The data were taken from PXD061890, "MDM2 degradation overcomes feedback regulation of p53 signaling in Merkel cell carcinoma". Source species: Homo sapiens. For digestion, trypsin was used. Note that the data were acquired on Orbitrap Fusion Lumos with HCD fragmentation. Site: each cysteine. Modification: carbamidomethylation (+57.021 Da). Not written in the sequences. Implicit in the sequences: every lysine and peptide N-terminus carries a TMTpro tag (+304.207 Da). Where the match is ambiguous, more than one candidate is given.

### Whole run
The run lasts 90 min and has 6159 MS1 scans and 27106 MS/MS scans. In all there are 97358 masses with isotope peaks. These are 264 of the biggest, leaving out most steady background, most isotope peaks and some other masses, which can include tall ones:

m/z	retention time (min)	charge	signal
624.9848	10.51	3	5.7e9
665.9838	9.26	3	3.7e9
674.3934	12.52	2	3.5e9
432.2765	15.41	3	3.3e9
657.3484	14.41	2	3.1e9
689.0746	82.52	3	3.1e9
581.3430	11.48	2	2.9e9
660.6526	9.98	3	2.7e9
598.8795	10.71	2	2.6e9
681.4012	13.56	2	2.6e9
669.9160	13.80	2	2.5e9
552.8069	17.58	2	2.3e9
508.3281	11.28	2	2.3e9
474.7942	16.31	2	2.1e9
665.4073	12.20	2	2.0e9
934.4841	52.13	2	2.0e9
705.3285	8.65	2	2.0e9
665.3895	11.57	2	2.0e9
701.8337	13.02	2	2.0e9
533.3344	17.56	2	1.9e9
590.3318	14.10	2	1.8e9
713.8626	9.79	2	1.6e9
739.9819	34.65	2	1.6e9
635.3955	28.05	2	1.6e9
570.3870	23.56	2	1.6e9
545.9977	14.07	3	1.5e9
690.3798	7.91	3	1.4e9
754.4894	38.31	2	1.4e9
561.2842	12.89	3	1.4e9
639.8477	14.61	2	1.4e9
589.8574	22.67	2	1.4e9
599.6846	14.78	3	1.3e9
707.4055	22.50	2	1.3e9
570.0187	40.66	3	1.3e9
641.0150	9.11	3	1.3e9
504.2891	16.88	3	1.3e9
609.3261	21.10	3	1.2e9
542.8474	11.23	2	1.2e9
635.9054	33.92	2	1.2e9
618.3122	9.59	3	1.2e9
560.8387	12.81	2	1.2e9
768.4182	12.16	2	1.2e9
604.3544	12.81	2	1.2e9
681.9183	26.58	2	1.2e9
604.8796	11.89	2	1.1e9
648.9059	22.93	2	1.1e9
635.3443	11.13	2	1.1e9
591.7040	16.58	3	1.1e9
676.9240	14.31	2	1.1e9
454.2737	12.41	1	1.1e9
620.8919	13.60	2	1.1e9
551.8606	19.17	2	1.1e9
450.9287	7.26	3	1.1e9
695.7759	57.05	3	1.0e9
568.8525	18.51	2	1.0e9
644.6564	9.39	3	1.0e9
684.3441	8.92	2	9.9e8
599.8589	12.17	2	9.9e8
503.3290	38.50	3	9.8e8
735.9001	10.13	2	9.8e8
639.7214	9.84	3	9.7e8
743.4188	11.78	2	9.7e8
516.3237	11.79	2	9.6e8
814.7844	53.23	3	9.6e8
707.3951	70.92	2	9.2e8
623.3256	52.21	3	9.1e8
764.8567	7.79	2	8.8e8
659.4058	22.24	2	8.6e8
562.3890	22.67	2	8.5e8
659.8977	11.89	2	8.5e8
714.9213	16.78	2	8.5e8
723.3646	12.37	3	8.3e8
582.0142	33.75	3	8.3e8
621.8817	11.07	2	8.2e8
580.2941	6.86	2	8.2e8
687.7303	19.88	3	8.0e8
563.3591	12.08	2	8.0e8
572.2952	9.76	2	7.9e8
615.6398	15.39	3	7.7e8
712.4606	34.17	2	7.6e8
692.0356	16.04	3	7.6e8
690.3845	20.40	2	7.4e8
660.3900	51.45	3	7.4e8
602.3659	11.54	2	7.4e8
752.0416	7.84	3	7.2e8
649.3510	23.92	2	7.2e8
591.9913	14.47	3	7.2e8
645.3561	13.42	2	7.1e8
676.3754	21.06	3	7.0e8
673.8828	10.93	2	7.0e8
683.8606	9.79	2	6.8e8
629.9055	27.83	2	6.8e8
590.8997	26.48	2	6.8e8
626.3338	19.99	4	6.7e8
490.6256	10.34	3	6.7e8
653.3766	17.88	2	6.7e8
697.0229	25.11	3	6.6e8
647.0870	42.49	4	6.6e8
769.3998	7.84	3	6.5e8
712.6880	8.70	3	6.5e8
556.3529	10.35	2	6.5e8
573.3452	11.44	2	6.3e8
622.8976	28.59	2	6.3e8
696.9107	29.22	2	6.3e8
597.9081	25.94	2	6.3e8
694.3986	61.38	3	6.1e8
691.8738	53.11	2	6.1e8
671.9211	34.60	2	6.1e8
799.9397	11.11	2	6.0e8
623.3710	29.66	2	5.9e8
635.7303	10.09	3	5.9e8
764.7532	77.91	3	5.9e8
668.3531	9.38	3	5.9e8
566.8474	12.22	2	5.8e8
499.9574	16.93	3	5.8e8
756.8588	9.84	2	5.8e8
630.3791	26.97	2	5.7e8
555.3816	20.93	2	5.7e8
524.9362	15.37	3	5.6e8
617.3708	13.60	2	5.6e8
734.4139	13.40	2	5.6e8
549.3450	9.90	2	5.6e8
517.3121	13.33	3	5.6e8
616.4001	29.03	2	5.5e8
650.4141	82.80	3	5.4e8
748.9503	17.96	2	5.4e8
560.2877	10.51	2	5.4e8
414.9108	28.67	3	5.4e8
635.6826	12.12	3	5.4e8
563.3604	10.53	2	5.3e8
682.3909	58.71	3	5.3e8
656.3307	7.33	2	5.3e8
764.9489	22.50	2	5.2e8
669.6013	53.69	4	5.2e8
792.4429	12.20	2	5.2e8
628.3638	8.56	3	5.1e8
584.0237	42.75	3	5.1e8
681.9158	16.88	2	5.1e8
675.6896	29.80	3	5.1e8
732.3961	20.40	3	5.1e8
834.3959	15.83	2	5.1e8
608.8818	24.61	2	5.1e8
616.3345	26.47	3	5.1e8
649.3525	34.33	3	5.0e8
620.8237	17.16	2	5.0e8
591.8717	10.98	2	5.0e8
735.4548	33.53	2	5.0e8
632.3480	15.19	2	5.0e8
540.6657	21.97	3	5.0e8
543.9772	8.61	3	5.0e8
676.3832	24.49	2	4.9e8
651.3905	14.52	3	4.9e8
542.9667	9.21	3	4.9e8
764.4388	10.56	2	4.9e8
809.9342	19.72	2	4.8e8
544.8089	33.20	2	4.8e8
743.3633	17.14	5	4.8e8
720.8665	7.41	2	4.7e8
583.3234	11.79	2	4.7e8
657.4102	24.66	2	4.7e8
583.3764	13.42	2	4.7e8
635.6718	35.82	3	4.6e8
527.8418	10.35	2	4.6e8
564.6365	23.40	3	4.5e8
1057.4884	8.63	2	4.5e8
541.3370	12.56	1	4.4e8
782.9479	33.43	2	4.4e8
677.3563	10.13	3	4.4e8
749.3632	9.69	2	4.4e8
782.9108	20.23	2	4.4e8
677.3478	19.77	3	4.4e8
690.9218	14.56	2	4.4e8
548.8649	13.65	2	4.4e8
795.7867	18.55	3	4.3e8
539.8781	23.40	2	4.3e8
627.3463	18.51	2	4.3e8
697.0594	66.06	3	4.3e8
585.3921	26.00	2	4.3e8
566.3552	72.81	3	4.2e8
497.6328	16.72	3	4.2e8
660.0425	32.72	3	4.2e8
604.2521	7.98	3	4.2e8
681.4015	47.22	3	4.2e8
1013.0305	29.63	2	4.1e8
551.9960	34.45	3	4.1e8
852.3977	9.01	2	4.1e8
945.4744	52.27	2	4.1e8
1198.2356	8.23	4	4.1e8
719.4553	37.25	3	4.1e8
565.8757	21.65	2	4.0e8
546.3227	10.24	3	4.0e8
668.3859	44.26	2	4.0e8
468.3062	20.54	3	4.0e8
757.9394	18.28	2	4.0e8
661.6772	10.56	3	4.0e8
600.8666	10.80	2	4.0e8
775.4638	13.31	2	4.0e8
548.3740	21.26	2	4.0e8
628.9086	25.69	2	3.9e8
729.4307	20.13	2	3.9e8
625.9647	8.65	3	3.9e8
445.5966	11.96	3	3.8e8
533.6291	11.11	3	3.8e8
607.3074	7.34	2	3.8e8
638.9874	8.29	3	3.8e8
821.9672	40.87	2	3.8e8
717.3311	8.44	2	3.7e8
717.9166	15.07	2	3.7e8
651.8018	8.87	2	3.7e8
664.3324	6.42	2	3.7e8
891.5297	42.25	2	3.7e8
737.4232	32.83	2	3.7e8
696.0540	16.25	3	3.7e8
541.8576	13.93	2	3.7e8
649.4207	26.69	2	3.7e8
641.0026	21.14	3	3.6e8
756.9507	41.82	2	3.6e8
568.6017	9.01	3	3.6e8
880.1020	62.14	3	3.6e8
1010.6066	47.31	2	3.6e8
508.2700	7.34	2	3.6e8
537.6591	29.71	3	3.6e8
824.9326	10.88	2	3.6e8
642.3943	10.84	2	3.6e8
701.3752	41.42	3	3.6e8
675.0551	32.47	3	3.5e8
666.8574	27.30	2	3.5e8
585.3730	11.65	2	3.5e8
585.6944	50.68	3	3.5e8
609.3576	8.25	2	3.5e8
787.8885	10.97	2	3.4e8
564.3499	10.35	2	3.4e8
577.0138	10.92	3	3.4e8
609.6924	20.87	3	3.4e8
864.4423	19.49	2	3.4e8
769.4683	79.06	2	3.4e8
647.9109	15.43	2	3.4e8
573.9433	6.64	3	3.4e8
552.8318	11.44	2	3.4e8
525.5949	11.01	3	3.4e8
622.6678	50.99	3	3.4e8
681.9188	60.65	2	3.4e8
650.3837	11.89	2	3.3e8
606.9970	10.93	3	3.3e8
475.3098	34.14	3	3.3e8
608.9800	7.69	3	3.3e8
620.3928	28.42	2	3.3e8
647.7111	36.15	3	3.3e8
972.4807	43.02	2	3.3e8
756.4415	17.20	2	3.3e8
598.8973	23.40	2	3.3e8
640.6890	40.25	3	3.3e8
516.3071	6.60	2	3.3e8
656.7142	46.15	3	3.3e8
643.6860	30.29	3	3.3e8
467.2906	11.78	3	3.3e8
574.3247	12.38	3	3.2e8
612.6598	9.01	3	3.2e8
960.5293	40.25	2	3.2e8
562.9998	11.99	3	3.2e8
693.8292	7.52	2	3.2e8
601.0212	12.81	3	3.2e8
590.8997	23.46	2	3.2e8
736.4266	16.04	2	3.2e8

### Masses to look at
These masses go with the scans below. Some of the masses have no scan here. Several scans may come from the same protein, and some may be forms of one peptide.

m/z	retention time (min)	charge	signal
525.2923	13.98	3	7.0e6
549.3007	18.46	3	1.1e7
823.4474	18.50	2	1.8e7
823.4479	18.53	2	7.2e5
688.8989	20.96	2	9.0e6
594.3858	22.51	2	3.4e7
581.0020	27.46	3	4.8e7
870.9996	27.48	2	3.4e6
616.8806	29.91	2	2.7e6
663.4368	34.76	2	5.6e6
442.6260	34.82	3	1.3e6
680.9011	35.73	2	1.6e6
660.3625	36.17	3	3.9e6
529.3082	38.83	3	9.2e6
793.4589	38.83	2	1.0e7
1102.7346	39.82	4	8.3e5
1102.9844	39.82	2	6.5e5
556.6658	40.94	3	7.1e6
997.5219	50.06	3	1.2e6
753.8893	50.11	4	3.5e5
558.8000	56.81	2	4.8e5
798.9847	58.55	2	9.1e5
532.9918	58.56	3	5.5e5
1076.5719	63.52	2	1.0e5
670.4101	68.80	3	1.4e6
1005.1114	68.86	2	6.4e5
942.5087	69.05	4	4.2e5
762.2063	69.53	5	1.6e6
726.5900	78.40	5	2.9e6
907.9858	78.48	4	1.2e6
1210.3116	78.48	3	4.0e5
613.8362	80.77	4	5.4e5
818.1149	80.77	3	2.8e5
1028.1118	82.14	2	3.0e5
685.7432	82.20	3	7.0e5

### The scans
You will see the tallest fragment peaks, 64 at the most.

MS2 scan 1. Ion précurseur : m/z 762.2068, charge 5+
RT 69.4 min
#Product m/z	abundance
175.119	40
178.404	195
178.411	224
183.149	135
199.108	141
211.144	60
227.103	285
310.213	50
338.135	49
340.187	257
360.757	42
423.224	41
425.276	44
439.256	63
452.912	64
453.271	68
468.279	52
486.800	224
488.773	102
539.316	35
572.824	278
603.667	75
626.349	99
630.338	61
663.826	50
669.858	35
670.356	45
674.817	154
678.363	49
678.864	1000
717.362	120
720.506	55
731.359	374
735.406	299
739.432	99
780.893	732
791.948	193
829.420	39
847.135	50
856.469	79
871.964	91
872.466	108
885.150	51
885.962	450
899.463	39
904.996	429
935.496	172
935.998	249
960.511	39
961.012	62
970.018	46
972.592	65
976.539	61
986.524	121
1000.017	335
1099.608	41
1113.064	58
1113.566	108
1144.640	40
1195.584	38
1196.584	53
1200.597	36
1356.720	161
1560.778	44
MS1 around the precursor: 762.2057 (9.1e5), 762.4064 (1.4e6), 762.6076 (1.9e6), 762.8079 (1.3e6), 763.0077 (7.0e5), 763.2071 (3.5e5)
Interpreted peaks: y1 175.12; y3 720.51; y3^2+ 360.76; y5 972.59; y5^2+ 486.80; y7 1144.64; y7^2+ 572.82; y8^2+ 630.34; y9 1356.72; y9^2+ 678.86; y9^3+ 452.91; y10^2+ 735.41; y11^2+ 791.95; y12^2+ 856.47; y13^2+ 905.00; y13^3+ 603.67; b1 468.28; b2 539.32; b3 626.35; b4 739.43; b5 899.46; y9-H2O^2+ 669.86; y9-NH3^2+ 670.36; int(IVP) 310.21; int(PEI) 340.19; int(ILPD) 439.26; int(PEIL) 453.27
Likeliest peptide: YASICQQNGIVPIVEPEILPDGDHDLKR + a sodium ion in place of a proton (+21.982 Da) (site open) 0.90
Source protein: Fructose-bisphosphate aldolase A (ALDOA, P04075) (or a close relative)

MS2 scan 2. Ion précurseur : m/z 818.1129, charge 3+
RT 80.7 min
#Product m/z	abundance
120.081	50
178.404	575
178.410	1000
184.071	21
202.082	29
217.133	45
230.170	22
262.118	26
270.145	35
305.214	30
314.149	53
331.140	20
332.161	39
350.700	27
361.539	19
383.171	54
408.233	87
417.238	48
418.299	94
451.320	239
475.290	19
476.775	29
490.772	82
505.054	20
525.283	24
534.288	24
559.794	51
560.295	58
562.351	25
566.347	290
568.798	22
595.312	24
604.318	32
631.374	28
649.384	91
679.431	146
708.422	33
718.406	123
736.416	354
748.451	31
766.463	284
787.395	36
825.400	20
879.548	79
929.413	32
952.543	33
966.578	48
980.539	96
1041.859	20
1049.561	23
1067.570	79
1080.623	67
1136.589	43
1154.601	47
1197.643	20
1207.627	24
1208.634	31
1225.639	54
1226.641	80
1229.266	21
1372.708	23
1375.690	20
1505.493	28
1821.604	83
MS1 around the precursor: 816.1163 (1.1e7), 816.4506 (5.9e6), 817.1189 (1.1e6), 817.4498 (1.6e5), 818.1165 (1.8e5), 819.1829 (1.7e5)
Interpreted peaks: y1 451.32; y2 566.35; y3 679.43; y4 766.46; y5 879.55; y6 966.58; y7 1080.62; b1 418.30; b3 562.35; b4 649.38; b5 736.42; b7 980.54; b8 1067.57; b9 1154.60; b10 1225.64; b11 1372.71; y4-H2O 748.45; b4-H2O 631.37; b5-H2O 718.41; b8-H2O 1049.56; b9-H2O 1136.59; b10-H2O 1207.63; a5 708.42; a7 952.54; a10 1197.64; int(NS-H2O) 184.07; int(NS) 202.08; int(FN) 262.12; int(SPF-H2O) 314.15; int(SPF) 332.16; imm F 120.08; cleaved tag 305.21; b10-H2O isotope 1208.63; b10 isotope 1226.64
Likeliest peptide: LSGSSPFSSAFNSLSLDK 0.99
Source protein: Protein NYNRIN (NYNRIN, Q9P2P1)

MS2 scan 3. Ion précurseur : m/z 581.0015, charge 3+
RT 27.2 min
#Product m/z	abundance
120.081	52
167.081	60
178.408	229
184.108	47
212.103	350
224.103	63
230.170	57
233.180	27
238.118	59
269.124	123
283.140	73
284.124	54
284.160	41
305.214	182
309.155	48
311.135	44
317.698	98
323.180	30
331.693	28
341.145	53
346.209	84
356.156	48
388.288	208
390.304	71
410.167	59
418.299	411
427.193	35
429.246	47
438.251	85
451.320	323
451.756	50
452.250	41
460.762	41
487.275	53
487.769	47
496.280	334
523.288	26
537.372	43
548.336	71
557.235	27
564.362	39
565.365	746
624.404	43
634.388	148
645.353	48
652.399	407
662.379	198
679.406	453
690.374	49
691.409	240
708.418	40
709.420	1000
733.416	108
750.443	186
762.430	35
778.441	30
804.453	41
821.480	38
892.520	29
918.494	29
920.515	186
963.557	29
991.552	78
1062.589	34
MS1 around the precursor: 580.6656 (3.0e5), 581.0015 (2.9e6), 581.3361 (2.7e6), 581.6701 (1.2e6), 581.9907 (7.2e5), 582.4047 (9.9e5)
Interpreted peaks: y1 451.32; y3 679.41; y4 750.44; y5 821.48; b1 418.30; b2 565.37; b3 652.40; b4 709.42; b6 920.52; b7 991.55; b8 1062.59; y2-NH3 548.34; y3-NH3 662.38; y3-NH3^2+ 331.69; y4-NH3 733.42; y5-NH3 804.45; y6-NH3 918.49; b3-H2O 634.39; b4-H2O 691.41; a1 390.30; a2 537.37; a3 624.40; a6 892.52; a7 963.56; int(PN-CO) 184.11; int(PN) 212.10; int(GPN) 269.12; int(PNA) 283.14; int(SGPN) 356.16; imm F 120.08; cleaved tag 305.21
Likeliest peptide: LFSGPNAANNK 0.99
Source protein: Spermatid perinuclear RNA-binding protein (STRBP, Q96SI9)

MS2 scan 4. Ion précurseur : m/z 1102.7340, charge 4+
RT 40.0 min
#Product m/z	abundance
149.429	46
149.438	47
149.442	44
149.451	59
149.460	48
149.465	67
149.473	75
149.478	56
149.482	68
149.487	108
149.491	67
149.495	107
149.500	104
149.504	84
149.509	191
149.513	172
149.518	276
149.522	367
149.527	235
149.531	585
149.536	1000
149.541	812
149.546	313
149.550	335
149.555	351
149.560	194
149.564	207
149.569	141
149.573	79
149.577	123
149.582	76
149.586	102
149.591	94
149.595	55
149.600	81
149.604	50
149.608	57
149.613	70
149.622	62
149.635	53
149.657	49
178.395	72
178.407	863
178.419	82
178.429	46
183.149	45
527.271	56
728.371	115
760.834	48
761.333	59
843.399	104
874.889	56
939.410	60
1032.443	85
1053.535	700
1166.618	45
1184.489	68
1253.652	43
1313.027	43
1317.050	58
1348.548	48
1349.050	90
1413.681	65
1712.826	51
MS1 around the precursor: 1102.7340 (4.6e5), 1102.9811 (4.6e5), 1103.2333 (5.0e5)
Interpreted peaks: y5 728.37; y6 843.40; y8 1053.54; y8^2+ 527.27; y9 1166.62; y10 1253.65; y11 1413.68; y14 1712.83; b10^2+ 760.83; b12^2+ 874.89; b13^2+ 939.41; b15^2+ 1032.44; b20^2+ 1313.03; b21^2+ 1348.55; b10^2+ isotope 761.33; b21^2+ isotope 1349.05
Likeliest peptide: HTEDREEGM[+15.9949]DVEEGEMGDEEAPTTCSIPIDYNLYR 0.90
Source protein: THO complex subunit 1 (THOC1, Q96FV9)

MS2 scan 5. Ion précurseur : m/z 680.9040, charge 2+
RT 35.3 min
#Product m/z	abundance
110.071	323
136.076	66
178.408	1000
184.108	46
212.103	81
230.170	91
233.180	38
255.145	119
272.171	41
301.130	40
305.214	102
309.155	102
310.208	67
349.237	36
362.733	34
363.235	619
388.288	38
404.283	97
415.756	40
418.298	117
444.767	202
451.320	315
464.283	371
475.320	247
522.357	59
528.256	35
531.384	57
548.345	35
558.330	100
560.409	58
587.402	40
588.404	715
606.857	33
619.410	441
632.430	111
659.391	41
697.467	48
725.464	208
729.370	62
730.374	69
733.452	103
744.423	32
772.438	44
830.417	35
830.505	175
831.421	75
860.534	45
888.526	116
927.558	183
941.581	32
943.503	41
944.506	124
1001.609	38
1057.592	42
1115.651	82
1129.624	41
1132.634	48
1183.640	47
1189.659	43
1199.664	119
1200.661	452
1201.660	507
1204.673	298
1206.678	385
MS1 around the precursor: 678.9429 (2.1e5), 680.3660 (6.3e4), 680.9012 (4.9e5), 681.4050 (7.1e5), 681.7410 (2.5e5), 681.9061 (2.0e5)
Interpreted peaks: y2 272.17; y7 729.37; y8 830.42; y9 943.50; b1 418.30; b2 531.38; b3 632.43; y2-NH3 255.15; cleaved tag 305.21
Likeliest peptide: LLTPAASMPR 0.30
Source protein: Protein NYNRIN (NYNRIN, Q9P2P1), if the peptide is right

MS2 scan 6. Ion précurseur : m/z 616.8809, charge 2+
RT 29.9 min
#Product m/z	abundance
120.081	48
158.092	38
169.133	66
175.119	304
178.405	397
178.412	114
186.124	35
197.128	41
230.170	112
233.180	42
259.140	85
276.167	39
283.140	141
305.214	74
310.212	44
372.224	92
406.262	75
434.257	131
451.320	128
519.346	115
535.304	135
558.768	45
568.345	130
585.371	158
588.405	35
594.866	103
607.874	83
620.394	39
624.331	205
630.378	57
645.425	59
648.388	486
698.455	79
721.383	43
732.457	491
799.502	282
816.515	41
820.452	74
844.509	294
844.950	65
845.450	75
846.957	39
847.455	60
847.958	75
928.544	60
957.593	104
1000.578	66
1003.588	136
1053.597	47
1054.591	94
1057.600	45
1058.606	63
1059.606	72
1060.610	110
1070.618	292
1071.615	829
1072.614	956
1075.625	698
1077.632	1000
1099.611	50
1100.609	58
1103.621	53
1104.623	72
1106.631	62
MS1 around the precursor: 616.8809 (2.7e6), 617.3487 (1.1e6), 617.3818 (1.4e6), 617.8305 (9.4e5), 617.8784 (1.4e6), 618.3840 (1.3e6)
Interpreted peaks: y1 175.12; y2 276.17; y5 585.37; y6 698.46; y7 799.50; b1 434.26; b2 535.30; b3 648.39; b5 844.51; b6 957.59; y1-NH3 158.09; y2-NH3 259.14; y3-NH3 372.22; y5-NH3 568.35; b3-H2O 630.38; a1 406.26; a3 620.39; a5 816.52; precursor-H2O^2+ 607.87; int(LPV) 310.21; cleaved tag 305.21
Likeliest peptide: ETLPVLTR 0.99
Source protein: Ubiquitin thioesterase OTU1 (YOD1, Q5VVQ6)

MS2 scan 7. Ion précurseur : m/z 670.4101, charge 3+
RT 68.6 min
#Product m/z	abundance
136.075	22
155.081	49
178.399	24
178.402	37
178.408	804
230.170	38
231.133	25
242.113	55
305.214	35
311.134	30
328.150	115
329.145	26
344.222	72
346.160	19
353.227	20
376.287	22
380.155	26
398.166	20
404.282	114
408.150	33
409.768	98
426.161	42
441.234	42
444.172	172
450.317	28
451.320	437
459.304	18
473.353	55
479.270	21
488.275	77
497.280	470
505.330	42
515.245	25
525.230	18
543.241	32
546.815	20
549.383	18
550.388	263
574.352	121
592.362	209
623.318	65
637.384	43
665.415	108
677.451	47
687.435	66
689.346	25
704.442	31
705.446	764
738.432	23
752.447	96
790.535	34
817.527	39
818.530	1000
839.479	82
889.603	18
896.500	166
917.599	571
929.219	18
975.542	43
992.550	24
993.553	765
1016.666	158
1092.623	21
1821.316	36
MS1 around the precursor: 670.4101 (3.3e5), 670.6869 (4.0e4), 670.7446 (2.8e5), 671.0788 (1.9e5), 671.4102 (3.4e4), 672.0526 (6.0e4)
Interpreted peaks: y1 451.32; y2 550.39; y3 665.42; y4 752.45; y5 839.48; y6 896.50; y7 993.55; y7^2+ 497.28; y8 1092.62; y8^2+ 546.82; b1 404.28; b2 505.33; b3 592.36; b4 705.45; b5 818.53; b6 917.60; b7 1016.67; y7-H2O 975.54; y7-H2O^2+ 488.28; b3-H2O 574.35; b4-H2O 687.44; a1 376.29; a4 677.45; a5 790.54; a6 889.60; int(PG) 155.08; int(PGS) 242.11; int(PGSS) 329.15; int(PGSSD) 444.17; int(PGSSDV) 543.24; cleaved tag 305.21
Likeliest peptide: VTSLLVVPGSSDVK 0.99
Source protein: Protein NYNRIN (NYNRIN, Q9P2P1)

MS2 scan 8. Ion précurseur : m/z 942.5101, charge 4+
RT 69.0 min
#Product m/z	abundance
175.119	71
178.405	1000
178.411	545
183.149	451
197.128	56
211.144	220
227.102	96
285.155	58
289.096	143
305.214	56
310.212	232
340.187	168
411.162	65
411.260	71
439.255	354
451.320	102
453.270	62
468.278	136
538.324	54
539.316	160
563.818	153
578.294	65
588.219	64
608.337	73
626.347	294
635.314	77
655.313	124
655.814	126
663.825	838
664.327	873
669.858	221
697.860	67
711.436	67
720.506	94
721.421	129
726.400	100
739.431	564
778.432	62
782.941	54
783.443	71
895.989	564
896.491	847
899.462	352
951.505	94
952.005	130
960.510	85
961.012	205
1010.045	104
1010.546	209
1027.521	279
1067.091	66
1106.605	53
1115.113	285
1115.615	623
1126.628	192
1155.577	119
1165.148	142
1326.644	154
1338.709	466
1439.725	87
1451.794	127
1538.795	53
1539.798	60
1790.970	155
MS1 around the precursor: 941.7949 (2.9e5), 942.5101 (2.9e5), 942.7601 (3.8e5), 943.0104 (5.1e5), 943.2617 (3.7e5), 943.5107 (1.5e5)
Interpreted peaks: y1 175.12; y3 720.51; y7 1126.63; y7^2+ 563.82; y9 1338.71; y9^2+ 669.86; y10 1451.79; y10^2+ 726.40; y11^2+ 782.94; y13 1790.97; y13^2+ 895.99; y14^2+ 960.51; y15^2+ 1010.05; y17^2+ 1115.11; b1 468.28; b2 539.32; b3 626.35; b4 739.43; b5 899.46; b6 1027.52; b7 1155.58; b9 1326.64; b10 1439.73; b11 1538.80; y14-H2O^2+ 951.51; y14-NH3^2+ 952.01; y17-NH3^2+ 1106.61; b3-H2O 608.34; b4-H2O 721.42; a4 711.44; int(NGI) 285.16; int(IVP) 310.21; int(PEI) 340.19; int(PIVE) 439.26; int(PEIL) 453.27; cleaved tag 305.21; y11^2+ isotope 783.44; y13^2+ isotope 896.49; y15^2+ isotope 1010.55; y17^2+ isotope 1115.62; b11 isotope 1539.80
Likeliest peptide: YASICQQNGIVPIVEPEILPDGD[-18.0106]HDLKR 0.45; or YASICQQNGIVPIVEPEILPDGDHD[-18.0106]LKR 0.45
Same sequence; the site is what is uncertain.
Source protein: Fructose-bisphosphate aldolase A (ALDOA, P04075) (or a close relative)

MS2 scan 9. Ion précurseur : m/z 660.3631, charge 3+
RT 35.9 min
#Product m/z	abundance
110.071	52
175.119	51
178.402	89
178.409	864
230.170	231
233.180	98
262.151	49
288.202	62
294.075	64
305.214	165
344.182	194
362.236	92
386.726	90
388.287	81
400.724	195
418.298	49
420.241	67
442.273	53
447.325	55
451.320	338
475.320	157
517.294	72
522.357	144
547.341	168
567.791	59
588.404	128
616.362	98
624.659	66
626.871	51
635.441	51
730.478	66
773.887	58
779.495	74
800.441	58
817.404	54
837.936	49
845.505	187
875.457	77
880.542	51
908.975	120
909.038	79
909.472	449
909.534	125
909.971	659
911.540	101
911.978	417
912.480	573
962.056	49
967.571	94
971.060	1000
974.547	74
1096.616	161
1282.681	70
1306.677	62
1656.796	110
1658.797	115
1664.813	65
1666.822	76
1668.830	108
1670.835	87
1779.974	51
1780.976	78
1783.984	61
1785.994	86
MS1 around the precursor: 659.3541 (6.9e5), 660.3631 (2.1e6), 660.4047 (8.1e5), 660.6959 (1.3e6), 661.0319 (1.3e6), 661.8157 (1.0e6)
Interpreted peaks: y1 451.32; y2 522.36; y3 635.44; y5 779.50; y6 880.54; y7 967.57; y8^2+ 567.79; b1 362.24; b2 475.32; b3 588.40; b5 730.48; b6 845.51; a2 447.33; cleaved tag 305.21
Likeliest peptide: GILAADESTGSIAK, carrying a potassium ion in place of a proton (+37.956 Da) at an undetermined site 0.90
Source protein: Fructose-bisphosphate aldolase A (ALDOA, P04075)

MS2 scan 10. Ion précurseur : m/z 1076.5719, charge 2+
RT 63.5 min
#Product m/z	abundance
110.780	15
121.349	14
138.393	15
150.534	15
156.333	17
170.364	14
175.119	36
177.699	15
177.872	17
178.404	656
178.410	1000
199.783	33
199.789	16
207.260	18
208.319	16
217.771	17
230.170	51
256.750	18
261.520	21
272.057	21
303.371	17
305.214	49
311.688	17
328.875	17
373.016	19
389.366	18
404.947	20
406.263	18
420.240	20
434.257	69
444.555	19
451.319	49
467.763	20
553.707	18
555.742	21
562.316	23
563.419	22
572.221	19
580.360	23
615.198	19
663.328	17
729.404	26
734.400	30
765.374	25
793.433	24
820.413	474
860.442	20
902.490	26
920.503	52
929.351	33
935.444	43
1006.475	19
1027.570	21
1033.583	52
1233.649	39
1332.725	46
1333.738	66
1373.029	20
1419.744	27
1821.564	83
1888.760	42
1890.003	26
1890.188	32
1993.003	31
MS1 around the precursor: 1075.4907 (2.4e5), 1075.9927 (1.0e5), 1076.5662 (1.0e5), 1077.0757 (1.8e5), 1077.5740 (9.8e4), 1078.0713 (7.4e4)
Interpreted peaks: y1 175.12; y6 820.41; y7 935.44; y8 1006.48; b1 434.26; b2 562.32; b4 734.40; b6 920.50; b7 1033.58; b10 1332.73; b6-H2O 902.49; a1 406.26; cleaved tag 305.21; b10 isotope 1333.74
Likeliest peptide: EQATSVLLADPCFQLR 0.99
Source protein: E3 ubiquitin-protein ligase RNF123 (RNF123, Q5XPI4)

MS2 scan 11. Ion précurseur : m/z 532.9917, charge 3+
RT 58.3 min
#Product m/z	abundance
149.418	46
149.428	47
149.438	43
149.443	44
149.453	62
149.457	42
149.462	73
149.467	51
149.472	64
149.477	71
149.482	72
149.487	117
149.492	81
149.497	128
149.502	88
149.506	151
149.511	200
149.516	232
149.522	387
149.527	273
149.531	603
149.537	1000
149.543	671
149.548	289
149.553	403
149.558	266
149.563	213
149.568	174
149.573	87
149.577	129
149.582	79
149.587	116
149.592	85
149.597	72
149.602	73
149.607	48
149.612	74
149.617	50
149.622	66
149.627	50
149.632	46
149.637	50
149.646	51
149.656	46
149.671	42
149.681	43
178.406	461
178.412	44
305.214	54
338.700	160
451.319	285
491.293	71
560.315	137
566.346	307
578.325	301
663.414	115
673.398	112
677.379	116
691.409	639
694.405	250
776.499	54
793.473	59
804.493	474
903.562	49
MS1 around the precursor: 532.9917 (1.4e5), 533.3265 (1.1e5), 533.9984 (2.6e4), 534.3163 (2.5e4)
Interpreted peaks: y1 451.32; y2 566.35; y3 694.41; y4 793.47; b1 491.29; b2 578.33; b3 691.41; b4 804.49; b5 903.56; y3-NH3 677.38; y3-H2O^2+ 338.70; b2-H2O 560.32; b3-H2O 673.40; a3 663.41; a4 776.50; cleaved tag 305.21
Likeliest peptide: WSLLVQDK 0.99
Source protein: Protein NYNRIN (NYNRIN, Q9P2P1)

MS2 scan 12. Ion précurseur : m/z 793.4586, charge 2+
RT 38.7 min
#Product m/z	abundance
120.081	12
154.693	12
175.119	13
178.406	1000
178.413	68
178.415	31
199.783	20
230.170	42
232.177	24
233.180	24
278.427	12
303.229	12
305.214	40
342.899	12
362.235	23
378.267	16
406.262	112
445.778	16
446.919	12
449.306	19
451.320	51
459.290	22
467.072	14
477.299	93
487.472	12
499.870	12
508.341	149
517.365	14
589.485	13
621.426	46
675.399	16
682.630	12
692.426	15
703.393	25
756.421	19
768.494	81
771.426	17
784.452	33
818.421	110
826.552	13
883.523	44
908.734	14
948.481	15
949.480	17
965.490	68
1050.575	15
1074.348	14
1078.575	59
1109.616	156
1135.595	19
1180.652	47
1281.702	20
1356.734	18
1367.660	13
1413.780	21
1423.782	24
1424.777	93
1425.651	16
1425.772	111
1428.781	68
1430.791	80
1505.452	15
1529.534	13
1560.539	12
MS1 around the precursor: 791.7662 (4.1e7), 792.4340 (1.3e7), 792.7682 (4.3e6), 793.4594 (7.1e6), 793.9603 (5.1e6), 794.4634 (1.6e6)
Interpreted peaks: y1 451.32; y2 508.34; y3 621.43; y4 768.49; y5 883.52; y7 1109.62; y8 1180.65; b1 406.26; b2 477.30; b4 703.39; b5 818.42; b6 965.49; b7 1078.58; b8 1135.60; b2-H2O 459.29; a1 378.27; a2 449.31; a4 675.40; a7 1050.58; precursor-H2O^2+ 784.45; imm F 120.08; cleaved tag 305.21
Likeliest peptide: TAPEDFLGK 0.99
Source protein: THO complex subunit 1 (THOC1, Q96FV9)

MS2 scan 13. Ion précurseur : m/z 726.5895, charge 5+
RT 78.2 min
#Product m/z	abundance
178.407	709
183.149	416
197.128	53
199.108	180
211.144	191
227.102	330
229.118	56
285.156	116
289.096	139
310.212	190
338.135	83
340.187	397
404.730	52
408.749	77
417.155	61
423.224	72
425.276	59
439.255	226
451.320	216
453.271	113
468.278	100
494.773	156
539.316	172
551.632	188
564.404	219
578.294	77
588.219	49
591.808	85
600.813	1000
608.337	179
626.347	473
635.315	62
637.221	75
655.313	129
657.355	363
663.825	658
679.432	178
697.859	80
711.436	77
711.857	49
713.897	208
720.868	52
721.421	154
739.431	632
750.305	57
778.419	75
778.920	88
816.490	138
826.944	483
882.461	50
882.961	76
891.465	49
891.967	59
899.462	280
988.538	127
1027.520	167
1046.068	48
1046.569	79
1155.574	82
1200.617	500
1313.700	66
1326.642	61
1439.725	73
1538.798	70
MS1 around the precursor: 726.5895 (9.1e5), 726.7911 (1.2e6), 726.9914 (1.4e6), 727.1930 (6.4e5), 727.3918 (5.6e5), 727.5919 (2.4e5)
Compared with scan 1, the neutral mass is about 178.09 Da lighter. The peaks in common include that scan's b1, b2, b3, b4 and b5.
Interpreted peaks: y1 451.32; y2 564.40; y3 679.43; y4 816.49; y4^2+ 408.75; y6 988.54; y6^2+ 494.77; y8 1200.62; y8^2+ 600.81; y9 1313.70; y9^2+ 657.36; y10^2+ 713.90; y11^2+ 778.42; y12^2+ 826.94; y12^3+ 551.63; y13^2+ 891.47; y16^2+ 1046.07; b1 468.28; b2 539.32; b3 626.35; b4 739.43; b5 899.46; b6 1027.52; b7 1155.57; b9 1326.64; b10 1439.73; b11 1538.80; y8-H2O^2+ 591.81; y13-H2O^2+ 882.46; y13-NH3^2+ 882.96; b3-H2O 608.34; b4-H2O 721.42; a4 711.44; int(PI-CO) 183.15; int(VP) 197.13; int(EP-CO) 199.11; int(PI) 211.14; int(EP) 227.10; int(VE) 229.12; int(NGI) 285.16; int(CQ) 289.10; int(IVP) 310.21; int(PEI) 340.19; int(CQQ) 417.16; int(PIVE) 439.26; int(PEIL) 453.27; int(PDGDHD) 637.22; y11^2+ isotope 778.92; y13^2+ isotope 891.97; y16^2+ isotope 1046.57
Likeliest peptide: YASICQQNGIVPIVEPEILPDGDHDLK 0.99
Source protein: Fructose-bisphosphate aldolase A (ALDOA, P04075) (or a close relative)

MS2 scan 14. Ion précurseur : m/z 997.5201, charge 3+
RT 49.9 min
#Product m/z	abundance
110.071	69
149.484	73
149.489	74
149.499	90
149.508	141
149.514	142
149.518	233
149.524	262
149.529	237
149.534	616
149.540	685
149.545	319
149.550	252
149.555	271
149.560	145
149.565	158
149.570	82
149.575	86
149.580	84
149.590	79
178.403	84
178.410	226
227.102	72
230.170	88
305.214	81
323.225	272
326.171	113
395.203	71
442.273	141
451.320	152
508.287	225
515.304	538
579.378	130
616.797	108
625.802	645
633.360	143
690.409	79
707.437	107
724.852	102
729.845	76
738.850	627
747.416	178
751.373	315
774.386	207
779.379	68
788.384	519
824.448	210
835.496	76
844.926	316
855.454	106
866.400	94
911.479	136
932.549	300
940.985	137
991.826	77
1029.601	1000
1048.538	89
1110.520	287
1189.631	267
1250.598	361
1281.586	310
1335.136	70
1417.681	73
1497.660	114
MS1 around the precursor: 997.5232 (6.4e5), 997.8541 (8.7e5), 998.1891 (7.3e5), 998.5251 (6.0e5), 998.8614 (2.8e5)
Interpreted peaks: y1 451.32; y2 579.38; y3 707.44; y4 835.50; y5 932.55; y6 1029.60; y6^2+ 515.30; y7 1189.63; b5 824.45; b6 911.48; b7 1048.54; b9 1250.60; b9^2+ 625.80; b11^2+ 738.85; b12^2+ 788.38; b13^2+ 844.93; y3-NH3 690.41; b9-H2O^2+ 616.80; b11-H2O^2+ 729.85; b12-H2O^2+ 779.38; int(PE) 227.10; int(PEV) 326.17; imm H 110.07; cleaved tag 305.21
Likeliest peptide: FGISDSHSDPEVLICPPQQQK 0.99
Source protein: Protein NYNRIN (NYNRIN, Q9P2P1)

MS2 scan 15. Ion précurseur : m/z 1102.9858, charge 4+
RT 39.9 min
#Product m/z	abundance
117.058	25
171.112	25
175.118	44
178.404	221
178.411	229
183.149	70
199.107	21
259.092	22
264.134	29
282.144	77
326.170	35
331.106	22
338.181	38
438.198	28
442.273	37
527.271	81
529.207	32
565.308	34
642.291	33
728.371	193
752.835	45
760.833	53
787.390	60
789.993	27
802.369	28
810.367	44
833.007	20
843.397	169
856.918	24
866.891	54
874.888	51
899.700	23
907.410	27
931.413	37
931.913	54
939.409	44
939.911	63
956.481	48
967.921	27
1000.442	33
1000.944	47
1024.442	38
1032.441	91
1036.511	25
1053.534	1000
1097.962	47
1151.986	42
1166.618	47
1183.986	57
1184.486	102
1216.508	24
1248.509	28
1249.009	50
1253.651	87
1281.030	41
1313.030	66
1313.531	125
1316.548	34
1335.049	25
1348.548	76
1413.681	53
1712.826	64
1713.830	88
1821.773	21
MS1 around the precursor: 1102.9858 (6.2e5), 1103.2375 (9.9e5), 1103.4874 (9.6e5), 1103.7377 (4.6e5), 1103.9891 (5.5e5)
Interpreted peaks: y1 175.12; y2 338.18; y4 565.31; y5 728.37; y6 843.40; y7 956.48; y8 1053.53; y8^2+ 527.27; y9 1166.62; y10 1253.65; y11 1413.68; y14 1712.83; y14^2+ 856.92; b1 442.27; b4 787.39; b10^2+ 760.83; b11^2+ 810.37; b12^2+ 874.89; b13^2+ 939.41; b14^2+ 967.92; b15^2+ 1032.44; b16^2+ 1097.96; b18^2+ 1183.99; b19^2+ 1248.51; b20^2+ 1313.03; b21^2+ 1348.55; y8-NH3 1036.51; int(PT-CO) 171.11; int(PT) 199.11; int(EE) 259.09; int(PID) 326.17; b13^2+ isotope 939.91; b18^2+ isotope 1184.49; b19^2+ isotope 1249.01; b20^2+ isotope 1313.53; y14 isotope 1713.83
Likeliest peptide: HTEDREEGM[+15.9949]DVEEGEMGDEEAPTTCSIPIDYNLYR picked at isotope +1 0.98
Source protein: THO complex subunit 1 (THOC1, Q96FV9)

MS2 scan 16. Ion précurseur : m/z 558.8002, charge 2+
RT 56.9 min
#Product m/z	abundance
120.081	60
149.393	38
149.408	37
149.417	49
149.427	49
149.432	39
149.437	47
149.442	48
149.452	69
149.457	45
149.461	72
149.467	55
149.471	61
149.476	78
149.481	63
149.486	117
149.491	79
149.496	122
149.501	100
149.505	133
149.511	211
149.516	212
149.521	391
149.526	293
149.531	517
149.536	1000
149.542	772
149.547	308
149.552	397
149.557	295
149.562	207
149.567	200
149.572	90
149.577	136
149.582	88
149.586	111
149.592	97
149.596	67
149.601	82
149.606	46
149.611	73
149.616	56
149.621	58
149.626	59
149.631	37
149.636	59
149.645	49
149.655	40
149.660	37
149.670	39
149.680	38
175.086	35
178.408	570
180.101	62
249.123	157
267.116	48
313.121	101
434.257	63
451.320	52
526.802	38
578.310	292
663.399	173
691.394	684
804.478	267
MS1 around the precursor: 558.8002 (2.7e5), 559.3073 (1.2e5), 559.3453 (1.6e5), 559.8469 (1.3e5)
Interpreted peaks: y2 313.12; b1 434.26; b3 578.31; b4 691.39; b5 804.48; y2-CH4SO 249.12; a4 663.40; precursor-CH4SO^2+ 526.80; imm F 120.08
Likeliest peptide: ESGLLM[+15.9949]F 0.30
Source protein: Protein NYNRIN (NYNRIN, Q9P2P1), if the peptide is right

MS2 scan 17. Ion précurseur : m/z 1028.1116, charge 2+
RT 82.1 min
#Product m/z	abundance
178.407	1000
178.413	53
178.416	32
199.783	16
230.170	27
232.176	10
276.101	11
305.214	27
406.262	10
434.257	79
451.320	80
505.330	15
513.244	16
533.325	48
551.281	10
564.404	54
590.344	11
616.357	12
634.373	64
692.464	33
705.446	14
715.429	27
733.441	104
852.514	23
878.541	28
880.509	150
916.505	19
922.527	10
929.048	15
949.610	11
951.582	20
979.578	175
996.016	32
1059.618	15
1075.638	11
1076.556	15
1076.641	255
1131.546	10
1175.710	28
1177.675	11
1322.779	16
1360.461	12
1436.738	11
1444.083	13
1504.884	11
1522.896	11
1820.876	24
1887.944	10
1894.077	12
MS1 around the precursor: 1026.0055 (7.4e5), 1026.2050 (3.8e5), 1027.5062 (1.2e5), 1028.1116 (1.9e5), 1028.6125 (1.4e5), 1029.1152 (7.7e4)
Interpreted peaks: y1 451.32; y2 564.40; y3 692.46; y4 878.54; y7 1175.71; y8 1322.78; y10 1522.90; b1 434.26; b2 533.33; b3 634.37; b4 733.44; b5 880.51; b6 979.58; b8 1177.68; y6-NH3 1059.62; y10-H2O 1504.88; b3-H2O 616.36; b4-H2O 715.43; a1 406.26; a2 505.33; a4 705.45; a5 852.51; a6 951.58; int(PTWQ) 513.24; cleaved tag 305.21
Likeliest peptide: EVTVFVPTWQLK 0.99
Source protein: Protein NYNRIN (NYNRIN, Q9P2P1)

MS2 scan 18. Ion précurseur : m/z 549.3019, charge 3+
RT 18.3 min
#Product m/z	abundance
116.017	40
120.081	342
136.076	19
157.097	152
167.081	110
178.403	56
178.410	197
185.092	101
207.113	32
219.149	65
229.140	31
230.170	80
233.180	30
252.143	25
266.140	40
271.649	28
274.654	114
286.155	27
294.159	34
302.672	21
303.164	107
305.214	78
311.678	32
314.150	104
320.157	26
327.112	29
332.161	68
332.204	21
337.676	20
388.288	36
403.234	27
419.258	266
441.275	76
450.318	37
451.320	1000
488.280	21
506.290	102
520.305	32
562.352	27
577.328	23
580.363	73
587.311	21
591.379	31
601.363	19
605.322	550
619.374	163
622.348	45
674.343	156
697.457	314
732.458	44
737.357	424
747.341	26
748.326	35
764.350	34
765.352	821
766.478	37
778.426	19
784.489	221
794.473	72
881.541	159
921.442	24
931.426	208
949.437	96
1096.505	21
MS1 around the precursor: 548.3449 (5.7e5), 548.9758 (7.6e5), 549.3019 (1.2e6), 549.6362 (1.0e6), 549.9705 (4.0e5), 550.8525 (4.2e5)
Interpreted peaks: y1 451.32; y3 697.46; y4 784.49; y5 881.54; y5^2+ 441.28; b1 419.26; b3 605.32; b4 765.35; b6 949.44; b7 1096.51; y4-H2O 766.48; b3-H2O 587.31; b4-H2O 747.34; b4-NH3 748.33; b6-H2O 931.43; a2 520.31; a3 577.33; a4 737.36; a6 921.44; int(PS-CO) 157.10; int(PS-H2O) 167.08; int(PS) 185.09; int(PSF-H2O) 314.15; int(PSF) 332.16; imm F 120.08; cleaved tag 305.21
Likeliest peptide: NEGCPSFVK 0.99
Source protein: THO complex subunit 1 (THOC1, Q96FV9)

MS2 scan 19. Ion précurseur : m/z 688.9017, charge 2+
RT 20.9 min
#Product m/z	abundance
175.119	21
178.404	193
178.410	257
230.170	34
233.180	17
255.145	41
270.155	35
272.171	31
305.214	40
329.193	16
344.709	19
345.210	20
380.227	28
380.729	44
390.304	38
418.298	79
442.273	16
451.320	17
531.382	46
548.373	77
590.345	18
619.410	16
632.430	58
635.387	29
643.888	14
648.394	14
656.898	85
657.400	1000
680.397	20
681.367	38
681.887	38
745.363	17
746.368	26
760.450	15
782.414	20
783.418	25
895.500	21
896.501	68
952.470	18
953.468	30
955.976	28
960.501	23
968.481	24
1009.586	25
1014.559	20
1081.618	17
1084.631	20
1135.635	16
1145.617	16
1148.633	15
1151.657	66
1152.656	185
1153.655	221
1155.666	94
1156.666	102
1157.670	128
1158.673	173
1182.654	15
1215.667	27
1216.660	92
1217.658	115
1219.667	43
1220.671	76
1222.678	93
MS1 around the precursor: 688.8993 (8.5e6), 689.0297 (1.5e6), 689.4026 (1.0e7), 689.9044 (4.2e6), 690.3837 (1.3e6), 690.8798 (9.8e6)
Interpreted peaks: y1 175.12; y2 272.17; y7 745.36; b1 418.30; b2 531.38; b3 632.43; y2-NH3 255.15; y7-CH4SO 681.37; y8-CH4SO 782.41; y9-CH4SO 895.50; a1 390.30; precursor-CH4SO^2+ 656.90; cleaved tag 305.21
Likeliest peptide: LLTPAASM[+15.9949]PR 0.50
Source protein: Protein NYNRIN (NYNRIN, Q9P2P1), if the peptide is right

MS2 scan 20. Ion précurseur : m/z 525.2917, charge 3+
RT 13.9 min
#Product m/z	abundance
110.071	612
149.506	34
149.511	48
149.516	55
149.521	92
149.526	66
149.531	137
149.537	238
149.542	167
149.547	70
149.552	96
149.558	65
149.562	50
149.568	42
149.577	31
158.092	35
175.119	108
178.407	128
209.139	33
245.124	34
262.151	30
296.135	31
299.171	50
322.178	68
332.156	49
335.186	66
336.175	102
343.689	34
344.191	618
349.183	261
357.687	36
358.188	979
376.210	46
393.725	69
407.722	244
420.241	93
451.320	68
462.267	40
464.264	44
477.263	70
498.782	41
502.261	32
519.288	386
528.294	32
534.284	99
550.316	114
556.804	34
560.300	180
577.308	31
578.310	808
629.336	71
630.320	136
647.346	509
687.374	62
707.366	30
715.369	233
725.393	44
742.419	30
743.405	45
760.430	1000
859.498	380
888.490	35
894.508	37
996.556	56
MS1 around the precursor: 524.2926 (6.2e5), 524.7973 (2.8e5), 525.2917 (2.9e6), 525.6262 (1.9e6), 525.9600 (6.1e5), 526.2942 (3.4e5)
Interpreted peaks: y1 175.12; y2 262.15; y3 349.18; y4 462.27; y5 519.29; y6 647.35; y7 760.43; y8 859.50; y9 996.56; y9^2+ 498.78; b1 420.24; b2 477.26; b3 578.31; b4 715.37; b4^2+ 358.19; b5^2+ 407.72; b6^2+ 464.26; b7^2+ 528.29; b8^2+ 556.80; y1-NH3 158.09; y2-NH3 245.12; y3-NH3 332.16; y5-NH3 502.26; y6-H2O 629.34; y6-NH3 630.32; y7-H2O 742.42; y7-NH3 743.41; b3-H2O 560.30; a3 550.32; a4 687.37; int(GTH) 296.14; int(LQG) 299.17; imm H 110.07
Likeliest peptide: DGTHVLQGLSSR 0.99
Source protein: Ubiquitin thioesterase OTU1 (YOD1, Q5VVQ6)

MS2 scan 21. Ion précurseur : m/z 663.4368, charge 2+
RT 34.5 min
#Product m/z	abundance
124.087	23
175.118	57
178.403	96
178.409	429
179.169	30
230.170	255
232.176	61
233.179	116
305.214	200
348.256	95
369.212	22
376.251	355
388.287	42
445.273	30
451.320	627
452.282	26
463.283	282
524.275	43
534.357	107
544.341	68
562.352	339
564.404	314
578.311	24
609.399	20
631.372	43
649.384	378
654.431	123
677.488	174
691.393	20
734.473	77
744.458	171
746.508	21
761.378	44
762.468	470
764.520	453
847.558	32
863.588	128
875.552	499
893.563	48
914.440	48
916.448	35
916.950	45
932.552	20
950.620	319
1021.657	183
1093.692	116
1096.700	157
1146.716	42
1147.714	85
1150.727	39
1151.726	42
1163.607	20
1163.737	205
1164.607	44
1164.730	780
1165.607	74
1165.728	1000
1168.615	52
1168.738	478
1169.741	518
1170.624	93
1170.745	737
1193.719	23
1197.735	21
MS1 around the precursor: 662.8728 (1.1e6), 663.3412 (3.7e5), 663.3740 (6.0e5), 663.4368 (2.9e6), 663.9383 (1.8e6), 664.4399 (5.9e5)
Interpreted peaks: y1 451.32; y2 564.40; y3 677.49; y4 764.52; y5 863.59; y6 950.62; b1 376.25; b2 463.28; b3 562.35; b4 649.38; b5 762.47; b6 875.55; y4-H2O 746.51; b2-H2O 445.27; b3-H2O 544.34; b4-H2O 631.37; b5-H2O 744.46; a1 348.26; a3 534.36; a5 734.47; a6 847.56; precursor-H2O^2+ 654.43; cleaved tag 305.21
Likeliest peptide: ASVSLLK 0.99
Source protein: Protein NYNRIN (NYNRIN, Q9P2P1)

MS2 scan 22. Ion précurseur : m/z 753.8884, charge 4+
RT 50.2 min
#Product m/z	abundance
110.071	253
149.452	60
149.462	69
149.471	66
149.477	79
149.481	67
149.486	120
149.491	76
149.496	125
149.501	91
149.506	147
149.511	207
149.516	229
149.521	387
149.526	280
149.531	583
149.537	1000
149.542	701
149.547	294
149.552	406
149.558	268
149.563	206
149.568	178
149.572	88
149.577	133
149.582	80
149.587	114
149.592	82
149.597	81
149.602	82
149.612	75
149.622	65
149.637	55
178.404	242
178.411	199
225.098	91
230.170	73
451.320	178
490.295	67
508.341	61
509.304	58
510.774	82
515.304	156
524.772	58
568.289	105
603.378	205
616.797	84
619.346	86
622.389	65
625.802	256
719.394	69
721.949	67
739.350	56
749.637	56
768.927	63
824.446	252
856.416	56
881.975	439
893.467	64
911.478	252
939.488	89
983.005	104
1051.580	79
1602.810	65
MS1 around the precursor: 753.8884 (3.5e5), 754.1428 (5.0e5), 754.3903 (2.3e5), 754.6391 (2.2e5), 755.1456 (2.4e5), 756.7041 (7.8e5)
Interpreted peaks: none made
Likeliest peptide: unidentified

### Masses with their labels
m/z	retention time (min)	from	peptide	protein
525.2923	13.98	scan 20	DGTHVLQGLSSR	YOD1
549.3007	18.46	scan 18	NEGCPSFVK	THOC1
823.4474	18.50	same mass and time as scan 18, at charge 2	NEGCPSFVK	THOC1
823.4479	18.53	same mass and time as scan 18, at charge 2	NEGCPSFVK	THOC1
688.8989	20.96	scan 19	LLTPAASM[+15.9949]PR (uncertain)	NYNRIN, if the peptide is right
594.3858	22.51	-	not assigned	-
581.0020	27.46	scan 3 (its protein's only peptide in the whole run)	LFSGPNAANNK	STRBP (rests on one peptide)
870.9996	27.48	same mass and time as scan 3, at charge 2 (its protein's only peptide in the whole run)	LFSGPNAANNK	STRBP (rests on one peptide)
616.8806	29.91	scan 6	ETLPVLTR	YOD1
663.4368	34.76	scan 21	ASVSLLK	NYNRIN
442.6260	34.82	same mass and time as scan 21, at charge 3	ASVSLLK	NYNRIN
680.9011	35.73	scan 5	LLTPAASMPR (only a guess)	NYNRIN, if the peptide is right
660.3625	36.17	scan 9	GILAADESTGSIAK and a potassium ion in place of a proton (+37.956 Da), position not fixed by the fragments	ALDOA
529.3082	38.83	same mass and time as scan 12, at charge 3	TAPEDFLGK	THOC1
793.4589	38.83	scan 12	TAPEDFLGK	THOC1
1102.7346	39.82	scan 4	HTEDREEGM[+15.9949]DVEEGEMGDEEAPTTCSIPIDYNLYR	THOC1
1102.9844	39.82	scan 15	HTEDREEGM[+15.9949]DVEEGEMGDEEAPTTCSIPIDYNLYR picked at isotope +1	THOC1
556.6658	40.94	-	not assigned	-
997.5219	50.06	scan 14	FGISDSHSDPEVLICPPQQQK	NYNRIN
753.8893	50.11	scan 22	not assigned	-
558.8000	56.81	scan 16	ESGLLM[+15.9949]F (only a guess)	NYNRIN, if the peptide is right
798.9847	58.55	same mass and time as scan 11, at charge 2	WSLLVQDK	NYNRIN
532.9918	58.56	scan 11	WSLLVQDK	NYNRIN
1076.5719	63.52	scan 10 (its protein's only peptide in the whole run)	EQATSVLLADPCFQLR	RNF123 (rests on one peptide)
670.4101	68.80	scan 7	VTSLLVVPGSSDVK	NYNRIN
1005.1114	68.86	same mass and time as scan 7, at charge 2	VTSLLVVPGSSDVK	NYNRIN
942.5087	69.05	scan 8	YASICQQNGIVPIVEPEILPDGD[-18.0106]HDLKR (site uncertain)	ALDOA (or a close relative)
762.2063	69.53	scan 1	YASICQQNGIVPIVEPEILPDGDHDLKR and a sodium ion in place of a proton (+21.982 Da), position not fixed by the fragments	ALDOA (or a close relative)
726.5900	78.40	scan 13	YASICQQNGIVPIVEPEILPDGDHDLK	ALDOA (or a close relative)
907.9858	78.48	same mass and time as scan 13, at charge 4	YASICQQNGIVPIVEPEILPDGDHDLK	ALDOA (or a close relative)
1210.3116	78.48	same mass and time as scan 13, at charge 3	YASICQQNGIVPIVEPEILPDGDHDLK	ALDOA (or a close relative)
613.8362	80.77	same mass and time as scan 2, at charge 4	LSGSSPFSSAFNSLSLDK	NYNRIN
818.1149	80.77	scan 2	LSGSSPFSSAFNSLSLDK	NYNRIN
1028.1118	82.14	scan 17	EVTVFVPTWQLK	NYNRIN
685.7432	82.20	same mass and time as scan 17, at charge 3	EVTVFVPTWQLK	NYNRIN

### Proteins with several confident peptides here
- Scans 1, 8, 9 and 13: 3 peptides of Fructose-bisphosphate aldolase A (ALDOA, P04075). These scans cover residues 29-42 and 174-201 of its 364 residues. 2 of the peptides could also come from a close relative.
- Scans 2, 7, 11, 14, 17 and 21: 6 peptides of Protein NYNRIN (NYNRIN, Q9P2P1). These scans cover residues 209-229, 456-469, 709-715, 831-842, 1258-1265 and 1501-1518 of its 1898 residues. Scans 5, 16 and 19 may belong here too.
- Scans 4, 12, 15 and 18: 3 peptides of THO complex subunit 1 (THOC1, Q96FV9). These scans cover residues 202-236, 393-401 and 417-425 of its 657 residues.
- Scans 6 and 20: 2 peptides of Ubiquitin thioesterase OTU1 (YOD1, Q5VVQ6). These scans cover residues 55-66 and 144-151 of its 348 residues.